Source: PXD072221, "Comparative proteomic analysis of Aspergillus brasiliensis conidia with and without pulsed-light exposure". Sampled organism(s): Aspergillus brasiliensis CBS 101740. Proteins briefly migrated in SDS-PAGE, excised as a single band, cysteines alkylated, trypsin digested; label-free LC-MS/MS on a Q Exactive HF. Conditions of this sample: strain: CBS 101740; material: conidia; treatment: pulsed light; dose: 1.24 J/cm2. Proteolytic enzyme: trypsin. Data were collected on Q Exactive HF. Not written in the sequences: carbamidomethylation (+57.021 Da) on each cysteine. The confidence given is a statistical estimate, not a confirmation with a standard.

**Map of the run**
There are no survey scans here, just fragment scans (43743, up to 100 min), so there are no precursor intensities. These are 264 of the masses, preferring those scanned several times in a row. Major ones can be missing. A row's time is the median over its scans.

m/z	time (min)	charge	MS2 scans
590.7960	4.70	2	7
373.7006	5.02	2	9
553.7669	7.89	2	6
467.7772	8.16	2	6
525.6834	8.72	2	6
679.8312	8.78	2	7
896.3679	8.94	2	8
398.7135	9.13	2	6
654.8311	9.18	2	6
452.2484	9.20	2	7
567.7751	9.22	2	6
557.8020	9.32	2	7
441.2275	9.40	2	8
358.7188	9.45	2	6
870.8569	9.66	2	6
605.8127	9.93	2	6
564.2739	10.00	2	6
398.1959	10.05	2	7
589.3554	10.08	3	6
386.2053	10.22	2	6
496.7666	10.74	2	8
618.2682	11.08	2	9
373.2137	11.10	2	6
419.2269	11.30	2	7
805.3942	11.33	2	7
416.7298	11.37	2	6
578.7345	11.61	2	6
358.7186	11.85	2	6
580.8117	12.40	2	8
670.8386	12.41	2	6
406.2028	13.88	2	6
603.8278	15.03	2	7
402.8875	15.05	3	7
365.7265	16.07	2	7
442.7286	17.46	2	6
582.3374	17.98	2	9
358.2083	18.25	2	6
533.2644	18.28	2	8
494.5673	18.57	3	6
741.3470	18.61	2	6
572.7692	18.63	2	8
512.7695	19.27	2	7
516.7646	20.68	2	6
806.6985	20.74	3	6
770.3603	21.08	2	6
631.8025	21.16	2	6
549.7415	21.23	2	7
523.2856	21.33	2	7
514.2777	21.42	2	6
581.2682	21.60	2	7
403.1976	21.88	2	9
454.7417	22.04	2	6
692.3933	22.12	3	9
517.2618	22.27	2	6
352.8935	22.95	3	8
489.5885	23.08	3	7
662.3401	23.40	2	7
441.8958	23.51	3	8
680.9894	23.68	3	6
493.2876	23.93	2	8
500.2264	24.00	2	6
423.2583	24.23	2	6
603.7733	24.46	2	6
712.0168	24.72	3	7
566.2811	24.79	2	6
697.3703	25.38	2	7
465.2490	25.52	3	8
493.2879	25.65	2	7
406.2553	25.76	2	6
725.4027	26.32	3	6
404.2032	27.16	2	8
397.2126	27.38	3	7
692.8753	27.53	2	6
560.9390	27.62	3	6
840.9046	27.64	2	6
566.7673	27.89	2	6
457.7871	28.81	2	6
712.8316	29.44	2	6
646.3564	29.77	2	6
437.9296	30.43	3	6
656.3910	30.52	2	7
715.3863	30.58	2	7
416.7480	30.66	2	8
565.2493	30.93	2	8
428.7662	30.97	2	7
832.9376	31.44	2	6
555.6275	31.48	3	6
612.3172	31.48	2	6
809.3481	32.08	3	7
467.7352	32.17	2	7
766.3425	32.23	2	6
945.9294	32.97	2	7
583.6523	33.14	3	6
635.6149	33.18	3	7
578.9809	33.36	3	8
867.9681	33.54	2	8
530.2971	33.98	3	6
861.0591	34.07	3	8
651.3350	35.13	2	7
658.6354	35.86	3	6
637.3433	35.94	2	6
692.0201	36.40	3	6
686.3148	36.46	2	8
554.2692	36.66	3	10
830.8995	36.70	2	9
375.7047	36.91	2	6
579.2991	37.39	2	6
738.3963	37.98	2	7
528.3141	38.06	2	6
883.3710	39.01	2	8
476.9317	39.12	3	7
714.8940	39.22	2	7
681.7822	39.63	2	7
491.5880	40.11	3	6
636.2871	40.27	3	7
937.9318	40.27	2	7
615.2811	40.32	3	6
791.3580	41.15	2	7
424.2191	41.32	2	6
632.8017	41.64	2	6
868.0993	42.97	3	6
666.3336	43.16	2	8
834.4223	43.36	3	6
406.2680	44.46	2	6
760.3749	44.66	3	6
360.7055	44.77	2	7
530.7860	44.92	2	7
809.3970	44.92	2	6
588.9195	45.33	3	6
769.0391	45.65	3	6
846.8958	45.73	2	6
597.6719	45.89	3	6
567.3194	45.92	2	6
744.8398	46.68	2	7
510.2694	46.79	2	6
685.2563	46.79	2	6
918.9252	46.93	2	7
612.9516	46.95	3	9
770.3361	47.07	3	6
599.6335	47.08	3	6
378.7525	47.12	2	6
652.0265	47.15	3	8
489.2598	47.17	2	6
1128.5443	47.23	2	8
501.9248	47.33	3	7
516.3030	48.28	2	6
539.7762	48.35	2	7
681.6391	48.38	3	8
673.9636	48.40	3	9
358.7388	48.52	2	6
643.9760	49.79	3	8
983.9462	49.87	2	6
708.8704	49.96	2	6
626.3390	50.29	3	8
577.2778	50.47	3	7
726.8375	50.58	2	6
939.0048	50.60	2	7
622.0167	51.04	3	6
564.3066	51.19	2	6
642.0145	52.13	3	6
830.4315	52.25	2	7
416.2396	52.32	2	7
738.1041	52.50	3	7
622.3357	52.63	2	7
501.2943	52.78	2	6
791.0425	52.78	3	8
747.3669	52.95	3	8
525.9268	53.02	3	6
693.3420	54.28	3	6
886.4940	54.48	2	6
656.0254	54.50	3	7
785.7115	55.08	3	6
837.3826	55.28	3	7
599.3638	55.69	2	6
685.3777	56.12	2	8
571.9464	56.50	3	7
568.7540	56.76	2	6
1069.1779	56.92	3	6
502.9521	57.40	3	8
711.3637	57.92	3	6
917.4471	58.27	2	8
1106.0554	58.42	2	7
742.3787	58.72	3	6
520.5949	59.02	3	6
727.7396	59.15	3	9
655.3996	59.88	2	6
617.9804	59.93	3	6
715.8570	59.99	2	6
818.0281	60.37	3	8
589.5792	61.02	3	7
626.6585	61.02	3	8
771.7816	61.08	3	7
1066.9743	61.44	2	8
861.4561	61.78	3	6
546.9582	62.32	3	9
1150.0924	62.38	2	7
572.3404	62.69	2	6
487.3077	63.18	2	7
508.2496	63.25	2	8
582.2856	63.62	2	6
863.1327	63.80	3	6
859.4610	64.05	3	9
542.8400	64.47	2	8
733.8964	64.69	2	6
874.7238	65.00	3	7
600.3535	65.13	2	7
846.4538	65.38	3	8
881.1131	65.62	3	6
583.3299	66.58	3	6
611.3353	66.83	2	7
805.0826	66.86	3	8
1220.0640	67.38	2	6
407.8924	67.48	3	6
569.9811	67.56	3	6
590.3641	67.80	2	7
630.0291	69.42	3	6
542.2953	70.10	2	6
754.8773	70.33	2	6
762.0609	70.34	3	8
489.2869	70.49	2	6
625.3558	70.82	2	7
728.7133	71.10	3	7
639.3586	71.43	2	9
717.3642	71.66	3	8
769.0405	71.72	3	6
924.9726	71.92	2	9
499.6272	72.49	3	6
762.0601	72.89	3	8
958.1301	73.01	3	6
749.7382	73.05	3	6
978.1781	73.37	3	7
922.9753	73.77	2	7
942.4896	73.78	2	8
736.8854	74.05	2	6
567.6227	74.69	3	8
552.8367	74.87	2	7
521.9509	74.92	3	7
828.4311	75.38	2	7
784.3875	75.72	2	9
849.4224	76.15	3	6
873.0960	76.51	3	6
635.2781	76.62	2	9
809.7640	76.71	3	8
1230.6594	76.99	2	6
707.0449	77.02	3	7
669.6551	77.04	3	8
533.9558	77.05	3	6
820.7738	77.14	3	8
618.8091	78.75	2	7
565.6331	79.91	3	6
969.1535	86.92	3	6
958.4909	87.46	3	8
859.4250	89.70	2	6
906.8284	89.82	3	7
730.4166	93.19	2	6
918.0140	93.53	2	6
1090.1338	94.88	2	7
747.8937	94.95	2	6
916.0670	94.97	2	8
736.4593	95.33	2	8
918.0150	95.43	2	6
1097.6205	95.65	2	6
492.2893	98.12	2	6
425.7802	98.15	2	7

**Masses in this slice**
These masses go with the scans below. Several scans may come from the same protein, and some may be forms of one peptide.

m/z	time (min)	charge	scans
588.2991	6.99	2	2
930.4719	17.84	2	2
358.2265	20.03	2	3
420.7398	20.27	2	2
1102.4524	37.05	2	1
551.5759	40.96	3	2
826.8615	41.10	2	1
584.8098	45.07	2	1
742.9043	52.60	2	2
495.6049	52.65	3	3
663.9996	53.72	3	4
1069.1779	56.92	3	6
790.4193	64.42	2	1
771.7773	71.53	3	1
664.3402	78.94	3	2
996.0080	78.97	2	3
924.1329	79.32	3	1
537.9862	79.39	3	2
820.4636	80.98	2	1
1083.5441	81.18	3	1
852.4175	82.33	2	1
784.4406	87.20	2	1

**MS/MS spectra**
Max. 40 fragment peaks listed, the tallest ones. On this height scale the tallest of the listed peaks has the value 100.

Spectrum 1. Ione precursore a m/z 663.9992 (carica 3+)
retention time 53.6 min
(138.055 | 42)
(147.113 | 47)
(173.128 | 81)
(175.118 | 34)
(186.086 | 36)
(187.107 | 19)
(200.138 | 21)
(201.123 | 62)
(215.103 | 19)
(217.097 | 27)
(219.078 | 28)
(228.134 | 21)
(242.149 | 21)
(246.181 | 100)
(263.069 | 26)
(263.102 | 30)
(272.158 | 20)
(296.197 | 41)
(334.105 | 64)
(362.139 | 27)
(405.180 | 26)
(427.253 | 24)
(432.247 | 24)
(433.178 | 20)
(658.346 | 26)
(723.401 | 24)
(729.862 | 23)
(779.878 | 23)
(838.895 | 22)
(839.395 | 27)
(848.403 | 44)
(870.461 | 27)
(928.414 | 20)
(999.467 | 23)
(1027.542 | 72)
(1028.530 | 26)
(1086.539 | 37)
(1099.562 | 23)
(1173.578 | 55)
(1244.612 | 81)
Leading candidate: ISIAM[Oxidation]DVASSEFYKADVK
Est. probability: 0.99
Peaks accounted for: 147.113 y1 | 173.128 a2 | 187.107 internal-DV-CO | 200.138 internal-KA | 201.123 b2 | 215.103 internal-DV | 219.078 internal-AM[Oxidation] | 246.181 y2 | 263.069 internal-M[Oxidation]D | 272.158 y5-NH3^2+ | 296.197 b3-H2O | 334.105 internal-AM[Oxidation]D | 362.139 internal-M[Oxidation]DV | 432.247 y4 | 433.178 internal-AM[Oxidation]DV | 723.401 y6 | 729.862 y13^2+ | 779.878 b14^2+ | 838.895 y15^2+ | 839.395 y15^2+ M+1 | 870.461 y7 | 1086.539 y9 | 1173.578 y10 | 1244.612 y11

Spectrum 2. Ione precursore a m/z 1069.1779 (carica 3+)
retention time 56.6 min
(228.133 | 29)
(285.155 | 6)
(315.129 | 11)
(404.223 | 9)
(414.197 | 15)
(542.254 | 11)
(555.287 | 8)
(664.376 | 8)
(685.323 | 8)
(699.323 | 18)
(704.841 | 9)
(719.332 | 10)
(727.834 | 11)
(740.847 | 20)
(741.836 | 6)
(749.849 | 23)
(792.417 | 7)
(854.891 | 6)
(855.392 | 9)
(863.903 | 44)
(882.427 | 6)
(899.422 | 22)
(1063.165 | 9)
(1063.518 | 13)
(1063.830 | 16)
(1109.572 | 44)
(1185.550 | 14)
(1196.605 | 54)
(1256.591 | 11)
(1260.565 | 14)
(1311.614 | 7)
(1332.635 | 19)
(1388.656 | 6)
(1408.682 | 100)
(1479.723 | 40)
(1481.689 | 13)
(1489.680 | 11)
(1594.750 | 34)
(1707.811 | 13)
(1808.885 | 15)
Leading candidate: APKPNFVVEHECANWEKVDKWAEEHR
Est. probability: 0.60
Peaks accounted for: 414.197 y6^2+ | 704.841 b12^2+ | 855.392 y13-NH3^2+ | 863.903 y13^2+ | 899.422 y14^2+ | 1063.165 precursor-H2O^3+ | 1063.518 precursor-NH3^3+ | 1408.682 b12 | 1479.723 b13 | 1594.750 y12-H2O

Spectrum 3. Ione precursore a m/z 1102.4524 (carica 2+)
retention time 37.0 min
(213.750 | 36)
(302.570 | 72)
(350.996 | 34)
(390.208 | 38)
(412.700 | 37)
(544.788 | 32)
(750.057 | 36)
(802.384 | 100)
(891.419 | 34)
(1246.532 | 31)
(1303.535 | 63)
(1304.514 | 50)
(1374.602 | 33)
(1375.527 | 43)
Leading candidate: AEGDAQEEAGEDEAPEWSQR
Est. probability: 0.90
Peaks accounted for: 390.208 y3 | 802.384 y6 | 1246.532 y10 | 1374.602 y12

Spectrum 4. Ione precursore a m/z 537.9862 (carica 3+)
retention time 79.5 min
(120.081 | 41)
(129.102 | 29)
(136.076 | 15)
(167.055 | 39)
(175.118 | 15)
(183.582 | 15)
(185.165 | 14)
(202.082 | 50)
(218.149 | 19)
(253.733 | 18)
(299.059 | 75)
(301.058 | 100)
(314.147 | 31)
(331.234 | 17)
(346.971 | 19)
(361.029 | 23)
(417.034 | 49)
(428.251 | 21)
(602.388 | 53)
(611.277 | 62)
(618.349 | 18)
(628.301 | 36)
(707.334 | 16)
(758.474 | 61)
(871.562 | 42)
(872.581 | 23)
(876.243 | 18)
Leading candidate: SNLGANAILGVSLAIAK
Est. probability: 0.90
Peaks accounted for: 129.102 y1-H2O | 202.082 b2 | 218.149 y2 | 314.147 internal-GANA | 331.234 y3 | 602.388 y6 | 611.277 b7-NH3 | 628.301 b7 | 758.474 y8 | 871.562 y9

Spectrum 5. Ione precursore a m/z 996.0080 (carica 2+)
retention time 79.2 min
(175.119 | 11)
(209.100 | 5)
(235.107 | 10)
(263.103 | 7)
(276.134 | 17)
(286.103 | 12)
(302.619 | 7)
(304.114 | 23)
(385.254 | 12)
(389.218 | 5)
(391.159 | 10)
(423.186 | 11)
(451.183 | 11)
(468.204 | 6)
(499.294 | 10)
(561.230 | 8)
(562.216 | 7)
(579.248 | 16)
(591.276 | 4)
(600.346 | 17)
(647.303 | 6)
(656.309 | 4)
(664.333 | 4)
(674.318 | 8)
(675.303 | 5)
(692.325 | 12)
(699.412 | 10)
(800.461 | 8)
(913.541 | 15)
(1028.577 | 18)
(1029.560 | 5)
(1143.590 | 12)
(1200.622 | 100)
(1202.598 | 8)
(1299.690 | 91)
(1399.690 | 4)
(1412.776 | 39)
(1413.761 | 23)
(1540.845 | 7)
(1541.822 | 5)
Leading candidate: TSDFQIVGDDLTVTNPLR
Est. probability: 0.99
Peaks accounted for: 175.119 y1 | 235.107 internal-DF-CO | 263.103 internal-DF | 276.134 internal-FQ | 286.103 b3-H2O | 304.114 b3 | 385.254 y3 | 389.218 internal-FQI | 391.159 internal-DFQ | 423.186 a4 | 451.183 b4 | 499.294 y4 | 561.230 b5-H2O | 562.216 b5-NH3 | 579.248 b5 | 600.346 y5 | 664.333 a6 | 674.318 b6-H2O | 675.303 b6-NH3 | 692.325 b6 | 699.412 y6 | 800.461 y7 | 913.541 y8 | 1028.577 y9 | 1143.590 y10 | 1200.622 y11 | 1299.690 y12 | 1412.776 y13 | 1540.845 y14

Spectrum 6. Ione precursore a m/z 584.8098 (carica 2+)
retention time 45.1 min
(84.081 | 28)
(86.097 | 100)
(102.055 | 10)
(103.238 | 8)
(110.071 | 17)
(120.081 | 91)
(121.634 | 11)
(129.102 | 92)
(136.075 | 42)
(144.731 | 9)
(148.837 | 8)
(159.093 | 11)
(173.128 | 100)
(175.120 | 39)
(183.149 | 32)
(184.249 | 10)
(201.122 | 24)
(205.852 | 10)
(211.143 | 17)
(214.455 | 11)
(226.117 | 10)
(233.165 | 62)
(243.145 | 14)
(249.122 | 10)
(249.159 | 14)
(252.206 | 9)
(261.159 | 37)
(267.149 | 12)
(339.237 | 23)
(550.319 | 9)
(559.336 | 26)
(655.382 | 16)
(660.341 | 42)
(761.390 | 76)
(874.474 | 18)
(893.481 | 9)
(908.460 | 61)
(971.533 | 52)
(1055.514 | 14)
Leading candidate: IFFTGSANVGR
Est. probability: 0.99
Peaks accounted for: 86.097 imm(L/I) | 120.081 imm(F) | 175.120 y1 | 233.165 a2 | 243.145 b2-H2O | 249.122 internal-FT | 261.159 b2 | 660.341 y7 | 761.390 y8 | 908.460 y9 | 1055.514 y10

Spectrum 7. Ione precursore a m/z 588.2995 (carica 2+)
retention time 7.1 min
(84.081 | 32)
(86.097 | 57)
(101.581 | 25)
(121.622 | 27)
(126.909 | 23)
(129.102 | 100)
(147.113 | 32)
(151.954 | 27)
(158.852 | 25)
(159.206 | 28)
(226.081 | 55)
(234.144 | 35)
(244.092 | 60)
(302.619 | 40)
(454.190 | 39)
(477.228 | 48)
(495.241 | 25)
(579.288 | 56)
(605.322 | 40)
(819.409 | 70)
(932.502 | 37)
Leading candidate: ENLDVKDQSK
Est. probability: 0.99
Peaks accounted for: 84.081 imm(K-NH3) | 86.097 imm(L/I) | 129.102 y1-H2O | 147.113 y1 | 226.081 b2-H2O | 234.144 y2 | 244.092 b2 | 454.190 b4-H2O | 477.228 y4 | 579.288 precursor-H2O^2+ | 605.322 y5 | 932.502 y8

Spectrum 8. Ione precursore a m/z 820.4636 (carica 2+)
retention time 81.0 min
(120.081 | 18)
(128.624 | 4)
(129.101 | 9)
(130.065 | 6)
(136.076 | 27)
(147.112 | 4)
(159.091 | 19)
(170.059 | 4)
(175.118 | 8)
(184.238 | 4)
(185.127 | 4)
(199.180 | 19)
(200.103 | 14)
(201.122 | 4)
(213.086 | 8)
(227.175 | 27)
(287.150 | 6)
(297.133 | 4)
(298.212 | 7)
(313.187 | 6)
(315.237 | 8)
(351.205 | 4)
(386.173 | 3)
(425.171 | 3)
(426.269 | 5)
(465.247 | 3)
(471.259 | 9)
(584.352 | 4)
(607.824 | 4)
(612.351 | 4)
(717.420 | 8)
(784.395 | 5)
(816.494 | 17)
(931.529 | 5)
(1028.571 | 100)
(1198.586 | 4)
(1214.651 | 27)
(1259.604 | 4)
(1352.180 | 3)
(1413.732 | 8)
Leading candidate: LLAQWPDVLLNTTR
Est. probability: 0.99
Peaks accounted for: 159.091 imm(W) | 175.118 y1 | 185.127 internal-LA | 199.180 a2 | 200.103 internal-AQ | 213.086 internal-PD | 227.175 b2 | 298.212 b3 | 313.187 internal-LAQ | 426.269 b4 | 584.352 a5 | 607.824 y10^2+ | 612.351 b5 | 717.420 y6 | 816.494 y7 | 931.529 y8 | 1028.571 y9 | 1214.651 y10 | 1413.732 y12

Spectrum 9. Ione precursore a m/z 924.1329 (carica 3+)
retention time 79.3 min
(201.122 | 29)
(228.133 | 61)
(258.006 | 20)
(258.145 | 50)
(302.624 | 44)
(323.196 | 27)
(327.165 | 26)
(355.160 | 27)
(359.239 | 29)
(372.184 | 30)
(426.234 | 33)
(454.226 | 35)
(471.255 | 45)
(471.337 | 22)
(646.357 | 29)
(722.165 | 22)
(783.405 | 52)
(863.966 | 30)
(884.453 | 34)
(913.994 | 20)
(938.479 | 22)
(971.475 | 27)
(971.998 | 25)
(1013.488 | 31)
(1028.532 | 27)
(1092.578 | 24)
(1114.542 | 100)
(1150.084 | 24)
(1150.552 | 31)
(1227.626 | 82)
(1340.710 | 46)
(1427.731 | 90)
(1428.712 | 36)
Leading candidate: SGLNVDELDTAN[Deamidated]LSLLTETHATDLAR
Est. probability: 0.65
Could also be: SGLNVDELDTANLSLLTETHATDLAR isolated at M+1 (0.15)
Peaks accounted for (best match): 201.122 internal-LS | 228.133 internal-LN | 258.145 b3 | 355.160 b4-NH3 | 359.239 y3 | 372.184 b4 | 454.226 b5-NH3 | 471.255 b5 | 646.357 y6 | 783.405 y7 | 863.966 y16^2+ | 884.453 y8 | 971.998 y18^2+ | 1013.488 y9 | 1028.532 y19^2+ | 1114.542 y10 | 1150.552 y21^2+ | 1227.626 y11 | 1340.710 y12 | 1427.731 y13

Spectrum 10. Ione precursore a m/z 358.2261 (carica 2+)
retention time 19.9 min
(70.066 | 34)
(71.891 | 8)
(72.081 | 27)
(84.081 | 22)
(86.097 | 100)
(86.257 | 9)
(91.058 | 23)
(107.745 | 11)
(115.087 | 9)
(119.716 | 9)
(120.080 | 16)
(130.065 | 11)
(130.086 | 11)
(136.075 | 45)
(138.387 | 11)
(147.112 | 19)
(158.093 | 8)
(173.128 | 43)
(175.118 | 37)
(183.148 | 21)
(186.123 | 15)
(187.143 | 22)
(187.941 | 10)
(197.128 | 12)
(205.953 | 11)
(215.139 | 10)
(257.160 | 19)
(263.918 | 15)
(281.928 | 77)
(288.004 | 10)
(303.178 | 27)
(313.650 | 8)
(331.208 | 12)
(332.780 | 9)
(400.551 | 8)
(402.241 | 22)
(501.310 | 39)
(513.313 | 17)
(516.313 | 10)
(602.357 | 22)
Leading candidate: ITVAGVR
Est. probability: 0.99
Peaks accounted for: 72.081 imm(V) | 86.097 imm(L/I) | 158.093 y1-NH3 | 175.118 y1 | 187.143 a2 | 197.128 b2-H2O | 215.139 b2 | 257.160 y2-NH3 | 331.208 y3 | 402.241 y4 | 501.310 y5 | 602.357 y6

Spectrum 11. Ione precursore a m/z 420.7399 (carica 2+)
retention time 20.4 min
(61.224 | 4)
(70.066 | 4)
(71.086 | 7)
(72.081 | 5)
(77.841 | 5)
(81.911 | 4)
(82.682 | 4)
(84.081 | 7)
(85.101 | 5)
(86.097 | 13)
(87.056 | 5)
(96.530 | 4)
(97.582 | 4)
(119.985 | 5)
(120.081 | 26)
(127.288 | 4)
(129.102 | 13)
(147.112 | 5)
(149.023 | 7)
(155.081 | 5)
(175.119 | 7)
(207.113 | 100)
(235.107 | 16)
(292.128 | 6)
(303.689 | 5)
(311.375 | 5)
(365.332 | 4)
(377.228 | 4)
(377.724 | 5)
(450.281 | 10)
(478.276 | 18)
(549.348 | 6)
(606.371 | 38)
Leading candidate: SFGVFRK
Est. probability: 0.98
Peaks accounted for: 72.081 imm(V) | 84.081 imm(K-NH3) | 120.081 imm(F) | 129.102 y1-H2O | 147.112 y1 | 207.113 a2 | 235.107 b2 | 292.128 b3 | 303.689 y5^2+ | 450.281 y3 | 549.348 y4 | 606.371 y5

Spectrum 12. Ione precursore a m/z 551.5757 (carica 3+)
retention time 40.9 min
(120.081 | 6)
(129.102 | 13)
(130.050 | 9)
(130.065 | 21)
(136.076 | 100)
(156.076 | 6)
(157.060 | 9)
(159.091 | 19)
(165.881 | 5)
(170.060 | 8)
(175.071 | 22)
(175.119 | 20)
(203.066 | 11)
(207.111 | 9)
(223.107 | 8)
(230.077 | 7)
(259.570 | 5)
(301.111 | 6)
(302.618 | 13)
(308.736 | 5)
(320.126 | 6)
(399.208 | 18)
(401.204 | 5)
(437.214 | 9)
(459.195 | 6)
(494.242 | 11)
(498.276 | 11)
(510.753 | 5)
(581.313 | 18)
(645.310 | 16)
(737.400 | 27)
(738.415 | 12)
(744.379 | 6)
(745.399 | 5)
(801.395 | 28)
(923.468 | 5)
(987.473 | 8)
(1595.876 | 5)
Leading candidate: DSYADNWGVM[Oxidation]VSHR
Est. probability: 0.99
Peaks accounted for: 136.076 imm(Y) | 159.091 imm(W) | 175.071 a2 | 175.119 y1 | 203.066 b2 | 230.077 internal-DN | 301.111 internal-ADN | 399.208 y3 | 401.204 y7^2+ | 494.242 y8^2+ | 498.276 y4 | 581.313 y5-CH4SO | 645.310 y5 | 737.400 y7-CH4SO | 744.379 y6 | 801.395 y7 | 987.473 y8

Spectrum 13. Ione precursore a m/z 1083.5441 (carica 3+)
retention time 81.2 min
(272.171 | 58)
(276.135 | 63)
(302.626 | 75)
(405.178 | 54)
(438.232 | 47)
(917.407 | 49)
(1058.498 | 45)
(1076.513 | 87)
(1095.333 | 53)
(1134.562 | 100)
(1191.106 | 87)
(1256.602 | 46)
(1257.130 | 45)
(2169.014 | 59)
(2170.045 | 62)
Leading candidate: LAFQEFMIVPNTASSFSEGLRQGAEVYQK isolated at M+1
Est. probability: 0.60
Peaks accounted for: 276.135 internal-FQ | 405.178 internal-FQE | 438.232 y3 | 1076.513 y20-NH3^2+ | 1134.562 y21^2+ | 1191.106 y22^2+ | 2170.045 b20

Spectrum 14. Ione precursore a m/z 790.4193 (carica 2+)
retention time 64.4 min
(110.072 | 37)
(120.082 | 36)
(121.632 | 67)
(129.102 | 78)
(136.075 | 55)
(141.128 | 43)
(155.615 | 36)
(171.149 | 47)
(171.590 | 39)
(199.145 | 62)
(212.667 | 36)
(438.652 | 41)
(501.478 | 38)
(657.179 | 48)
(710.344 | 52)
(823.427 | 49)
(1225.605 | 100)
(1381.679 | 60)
Leading candidate: VVGVDSTVLDVTYGR
Est. probability: 0.90
Peaks accounted for: 136.075 imm(Y) | 171.149 a2 | 199.145 b2 | 710.344 y6 | 823.427 y7 | 1225.605 y11 | 1381.679 y13

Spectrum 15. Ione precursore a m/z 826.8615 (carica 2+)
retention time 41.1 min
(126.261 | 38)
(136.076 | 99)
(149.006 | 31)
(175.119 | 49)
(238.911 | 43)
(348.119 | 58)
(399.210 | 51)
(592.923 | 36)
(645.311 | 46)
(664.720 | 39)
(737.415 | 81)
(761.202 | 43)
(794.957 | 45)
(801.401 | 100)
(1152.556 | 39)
Same neutral mass as scan 12, at another charge and at about the same time. Shared peaks include that scan's y1, y3, y5 and y7.
Leading candidate: DSYADNWGVM[Oxidation]VSHR
Est. probability: 0.90
Peaks accounted for: 136.076 imm(Y) | 175.119 y1 | 348.119 b3-H2O | 399.210 y3 | 645.311 y5 | 801.401 y7 | 1152.556 y10-CH4SO

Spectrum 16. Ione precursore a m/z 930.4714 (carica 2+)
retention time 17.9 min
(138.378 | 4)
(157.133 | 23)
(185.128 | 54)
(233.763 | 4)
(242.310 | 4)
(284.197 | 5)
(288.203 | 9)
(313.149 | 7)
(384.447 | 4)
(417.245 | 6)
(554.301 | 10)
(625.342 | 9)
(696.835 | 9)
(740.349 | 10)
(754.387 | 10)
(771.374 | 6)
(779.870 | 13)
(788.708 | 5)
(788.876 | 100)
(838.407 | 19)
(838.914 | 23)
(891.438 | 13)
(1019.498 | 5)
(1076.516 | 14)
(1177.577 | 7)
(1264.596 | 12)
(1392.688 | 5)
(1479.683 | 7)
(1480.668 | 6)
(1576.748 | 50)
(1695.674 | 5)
Leading candidate: AIVPSGASTGQHEAHELR
Est. probability: 0.99
Peaks accounted for: 157.133 a2 | 185.128 b2 | 284.197 b3 | 288.203 y2 | 313.149 internal-PSGA | 417.245 y3 | 554.301 y4 | 625.342 y5 | 696.835 y13^2+ | 740.349 y14^2+ | 754.387 y6 | 779.870 y15-H2O^2+ | 788.876 y15^2+ | 838.407 y16^2+ | 838.914 y16^2+ M+1 | 891.438 y7 | 1019.498 y8 | 1076.516 y9 | 1177.577 y10 | 1264.596 y11 | 1479.683 y14 | 1576.748 y15

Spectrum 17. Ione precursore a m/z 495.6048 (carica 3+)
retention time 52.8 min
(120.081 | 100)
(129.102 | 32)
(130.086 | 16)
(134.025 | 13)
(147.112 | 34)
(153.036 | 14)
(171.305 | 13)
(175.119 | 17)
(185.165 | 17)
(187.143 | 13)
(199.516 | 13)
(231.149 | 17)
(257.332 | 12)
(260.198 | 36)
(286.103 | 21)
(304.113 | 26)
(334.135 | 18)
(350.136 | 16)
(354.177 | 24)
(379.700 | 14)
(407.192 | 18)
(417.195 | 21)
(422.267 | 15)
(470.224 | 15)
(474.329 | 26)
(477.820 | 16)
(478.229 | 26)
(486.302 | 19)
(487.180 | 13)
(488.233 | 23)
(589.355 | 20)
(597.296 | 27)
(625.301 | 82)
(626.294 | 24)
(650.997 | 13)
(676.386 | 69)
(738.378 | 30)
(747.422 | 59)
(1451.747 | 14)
Leading candidate: KYDAFLASDTLIK
Est. probability: 0.99
Peaks accounted for: 120.081 imm(F) | 129.102 y1-H2O | 130.086 y1-NH3 | 147.112 y1 | 187.143 y3^2+ | 260.198 y2 | 286.103 internal-SDT-H2O | 304.113 internal-SDT | 350.136 internal-YDA | 407.192 b3 | 417.195 internal-SDTL | 474.329 y4 | 478.229 b4 | 589.355 y5 | 625.301 b5 | 676.386 y6 | 738.378 b6 | 747.422 y7

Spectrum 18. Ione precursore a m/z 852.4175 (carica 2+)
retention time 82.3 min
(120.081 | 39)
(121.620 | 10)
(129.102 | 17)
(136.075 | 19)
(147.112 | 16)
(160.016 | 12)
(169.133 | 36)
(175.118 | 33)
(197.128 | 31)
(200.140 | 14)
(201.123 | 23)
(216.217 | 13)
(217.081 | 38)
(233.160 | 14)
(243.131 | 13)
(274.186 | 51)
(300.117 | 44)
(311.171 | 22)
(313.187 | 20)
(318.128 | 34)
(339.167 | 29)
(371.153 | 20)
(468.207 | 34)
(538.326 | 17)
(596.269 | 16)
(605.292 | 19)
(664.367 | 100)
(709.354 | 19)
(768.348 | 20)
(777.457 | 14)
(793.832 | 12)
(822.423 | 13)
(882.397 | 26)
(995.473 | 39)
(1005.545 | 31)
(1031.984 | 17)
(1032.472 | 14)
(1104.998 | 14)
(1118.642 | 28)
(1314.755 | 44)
Leading candidate: [Gln->pyro-Glu]-QNIEQLLNYSQNEK
Est. probability: 0.99
Peaks accounted for: 129.102 y1-H2O | 136.075 imm(Y) | 147.112 y1 | 311.171 a3 | 339.167 b3 | 468.207 b4 | 596.269 b5 | 605.292 y5 | 709.354 b6 | 768.348 y6 | 822.423 b7 | 882.397 y7 | 995.473 y8

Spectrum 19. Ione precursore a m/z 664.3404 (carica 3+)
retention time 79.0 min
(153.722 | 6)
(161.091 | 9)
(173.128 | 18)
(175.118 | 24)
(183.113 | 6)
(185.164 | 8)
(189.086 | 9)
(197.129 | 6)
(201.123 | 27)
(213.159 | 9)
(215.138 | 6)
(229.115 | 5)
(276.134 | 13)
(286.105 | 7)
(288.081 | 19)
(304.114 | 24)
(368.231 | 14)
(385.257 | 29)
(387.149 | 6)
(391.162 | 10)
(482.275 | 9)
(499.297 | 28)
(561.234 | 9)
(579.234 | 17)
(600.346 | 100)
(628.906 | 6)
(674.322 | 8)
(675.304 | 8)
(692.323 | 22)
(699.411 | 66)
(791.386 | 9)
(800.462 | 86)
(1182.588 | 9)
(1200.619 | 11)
The same neutral mass as scan 5, in a different charge state and at about the same time. Recurring here: scan 5's b6, y1, y3, y4, y5, y6, y7 and y11.
Leading candidate: TSDFQIVGDDLTVTNPLR
Est. probability: 0.99
Peaks accounted for: 161.091 a2 | 173.128 internal-TV-CO | 175.118 y1 | 183.113 internal-TV-H2O | 185.164 internal-IV-CO | 189.086 b2 | 197.129 internal-LT-H2O | 201.123 internal-TV | 213.159 internal-IV | 215.138 internal-LT | 276.134 internal-FQ | 286.105 b3-H2O | 288.081 internal-GDD | 304.114 b3 | 368.231 y3-NH3 | 385.257 y3 | 387.149 internal-VGDD | 391.162 internal-DFQ | 482.275 y4-NH3 | 499.297 y4 | 561.234 b5-H2O | 579.234 b5 | 600.346 y5 | 674.322 b6-H2O | 675.304 b6-NH3 | 692.323 b6 | 699.411 y6 | 791.386 b7 | 800.462 y7 | 1200.619 y11

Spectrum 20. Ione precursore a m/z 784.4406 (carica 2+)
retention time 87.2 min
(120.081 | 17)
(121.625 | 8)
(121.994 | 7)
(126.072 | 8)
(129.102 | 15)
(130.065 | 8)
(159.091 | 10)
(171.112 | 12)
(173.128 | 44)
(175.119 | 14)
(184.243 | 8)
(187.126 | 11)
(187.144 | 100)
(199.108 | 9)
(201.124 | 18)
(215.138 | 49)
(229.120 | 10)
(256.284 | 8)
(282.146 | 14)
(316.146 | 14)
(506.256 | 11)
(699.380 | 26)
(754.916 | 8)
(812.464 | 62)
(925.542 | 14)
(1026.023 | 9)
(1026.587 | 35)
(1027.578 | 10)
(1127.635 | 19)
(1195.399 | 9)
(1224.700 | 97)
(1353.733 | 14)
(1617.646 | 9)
Leading candidate: TLEPTTILTYLFR
Est. probability: 0.99
Peaks accounted for: 120.081 imm(F) | 171.112 internal-PT-CO | 175.119 y1 | 187.144 a2 | 199.108 internal-PT | 215.138 b2 | 699.380 y5 | 812.464 y6 | 925.542 y7 | 1026.587 y8 | 1127.635 y9 | 1224.700 y10 | 1353.733 y11

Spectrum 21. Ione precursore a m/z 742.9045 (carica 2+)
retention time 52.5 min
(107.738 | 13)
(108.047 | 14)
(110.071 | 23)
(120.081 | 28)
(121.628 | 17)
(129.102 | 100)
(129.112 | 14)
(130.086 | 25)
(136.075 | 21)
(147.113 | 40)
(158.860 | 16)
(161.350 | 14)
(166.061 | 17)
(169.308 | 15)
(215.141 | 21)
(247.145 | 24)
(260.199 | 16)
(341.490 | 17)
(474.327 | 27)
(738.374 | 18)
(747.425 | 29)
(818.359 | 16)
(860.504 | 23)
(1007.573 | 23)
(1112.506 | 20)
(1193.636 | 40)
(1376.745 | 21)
Same neutral mass as scan 17, in a different charge state and at about the same time. Recurring here: scan 17's b6, y1, y2, y4 and y7.
Leading candidate: KYDAFLASDTLIK
Est. probability: 0.99
Peaks accounted for: 120.081 imm(F) | 129.102 y1-H2O | 130.086 y1-NH3 | 136.075 imm(Y) | 147.113 y1 | 260.199 y2 | 474.327 y4 | 738.374 b6 | 747.425 y7 | 860.504 y8 | 1007.573 y9 | 1112.506 b10 | 1193.636 y11

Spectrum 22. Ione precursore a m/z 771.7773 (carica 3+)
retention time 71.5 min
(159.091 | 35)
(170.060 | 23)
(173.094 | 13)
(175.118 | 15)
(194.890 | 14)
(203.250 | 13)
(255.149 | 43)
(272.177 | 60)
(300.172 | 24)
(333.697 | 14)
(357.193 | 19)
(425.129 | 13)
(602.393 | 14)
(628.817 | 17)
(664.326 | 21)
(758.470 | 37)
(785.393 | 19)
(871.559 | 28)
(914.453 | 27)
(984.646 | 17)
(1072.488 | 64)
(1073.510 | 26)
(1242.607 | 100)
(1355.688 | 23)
Leading candidate: LDGTANKSNLGANAILGVSLAIAK isolated at M+2
Est. probability: 0.60
Peaks accounted for: 602.393 y6 | 628.817 b13^2+ | 664.326 b14^2+ | 758.470 y8 | 871.559 y9 | 984.646 y10

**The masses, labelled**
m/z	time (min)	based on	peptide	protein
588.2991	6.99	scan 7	ENLDVKDQSK	Enolase (A0A1L9UGE4)
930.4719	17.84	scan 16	AIVPSGASTGQHEAHELR	Enolase (A0A1L9UGE4)
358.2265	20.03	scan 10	ITVAGVR	FAD/NAD(P)-binding domain-containing protein (A0A1L9UQ54)
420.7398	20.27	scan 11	SFGVFRK	Cupin type-2 domain-containing protein (A0A1L9UN04)
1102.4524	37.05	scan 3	AEGDAQEEAGEDEAPEWSQR	Cupin type-2 domain-containing protein (A0A1L9UN04)
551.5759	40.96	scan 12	DSYADNWGVM[Oxidation]VSHR	Enolase (A0A1L9UGE4)
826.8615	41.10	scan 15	DSYADNWGVM[Oxidation]VSHR	Enolase (A0A1L9UGE4)
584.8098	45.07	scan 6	IFFTGSANVGR	Aldehyde dehydrogenase (A0A1L9USB8)
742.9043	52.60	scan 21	KYDAFLASDTLIK	FAD/NAD(P)-binding domain-containing protein (A0A1L9UQ54)
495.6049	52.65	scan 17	KYDAFLASDTLIK	FAD/NAD(P)-binding domain-containing protein (A0A1L9UQ54)
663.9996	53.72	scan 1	ISIAM[Oxidation]DVASSEFYKADVK	Enolase (A0A1L9UGE4)
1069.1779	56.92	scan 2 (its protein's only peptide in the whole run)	APKPNFVVEHECANWEKVDKWAEEHR (uncertain)	Uncharacterized protein (A0A1L9U8M7), if the peptide is right (rests on one peptide)
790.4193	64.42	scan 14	VVGVDSTVLDVTYGR	YAG7-like dimerisation domain-containing protein (A0A1L9UMS0)
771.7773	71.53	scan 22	LDGTANKSNLGANAILGVSLAIAK isolated at M+2 (uncertain)	Enolase (A0A1L9UGE4), if the peptide is right
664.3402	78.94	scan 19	TSDFQIVGDDLTVTNPLR	Enolase (A0A1L9UGE4)
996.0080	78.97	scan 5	TSDFQIVGDDLTVTNPLR	Enolase (A0A1L9UGE4)
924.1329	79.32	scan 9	SGLNVDELDTAN[Deamidated]LSLLTETHATDLAR (uncertain)	arginine--tRNA ligase (A0A1L9UXA7), if the peptide is right
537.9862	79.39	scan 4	SNLGANAILGVSLAIAK	Enolase (A0A1L9UGE4)
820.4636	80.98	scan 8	LLAQWPDVLLNTTR	arginine--tRNA ligase (A0A1L9UXA7)
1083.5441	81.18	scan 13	LAFQEFMIVPNTASSFSEGLRQGAEVYQK isolated at M+1 (uncertain)	Enolase (A0A1L9UGE4), if the peptide is right
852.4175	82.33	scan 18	[Gln->pyro-Glu]-QNIEQLLNYSQNEK	FAD/NAD(P)-binding domain-containing protein (A0A1L9UQ54)
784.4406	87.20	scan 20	TLEPTTILTYLFR	arginine--tRNA ligase (A0A1L9UXA7)

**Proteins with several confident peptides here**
- Scans 1, 4, 5, 7, 12, 15, 16 and 19: 6 peptides of Enolase (ASPBRDRAFT_129036, A0A1L9UGE4). These scans cover residues 33-50, 80-89, 104-120, 241-258, 314-331 and 363-376 of its 438 residues. Scans 13 and 22 may belong here too.
- Scans 3 and 11: 2 peptides of Cupin type-2 domain-containing protein (ASPBRDRAFT_40727, A0A1L9UN04). These scans cover residues 6-12 and 107-126 of its 140 residues.
- Scans 8 and 20: 2 peptides of arginine--tRNA ligase (ASPBRDRAFT_26772, A0A1L9UXA7). These scans cover residues 569-595 of its 646 residues. Scan 9 may belong here too.
- Scans 10, 17, 18 and 21: 3 peptides of FAD/NAD(P)-binding domain-containing protein (ASPBRDRAFT_122481, A0A1L9UQ54). These scans cover residues 641-661 and 743-755 of its 854 residues.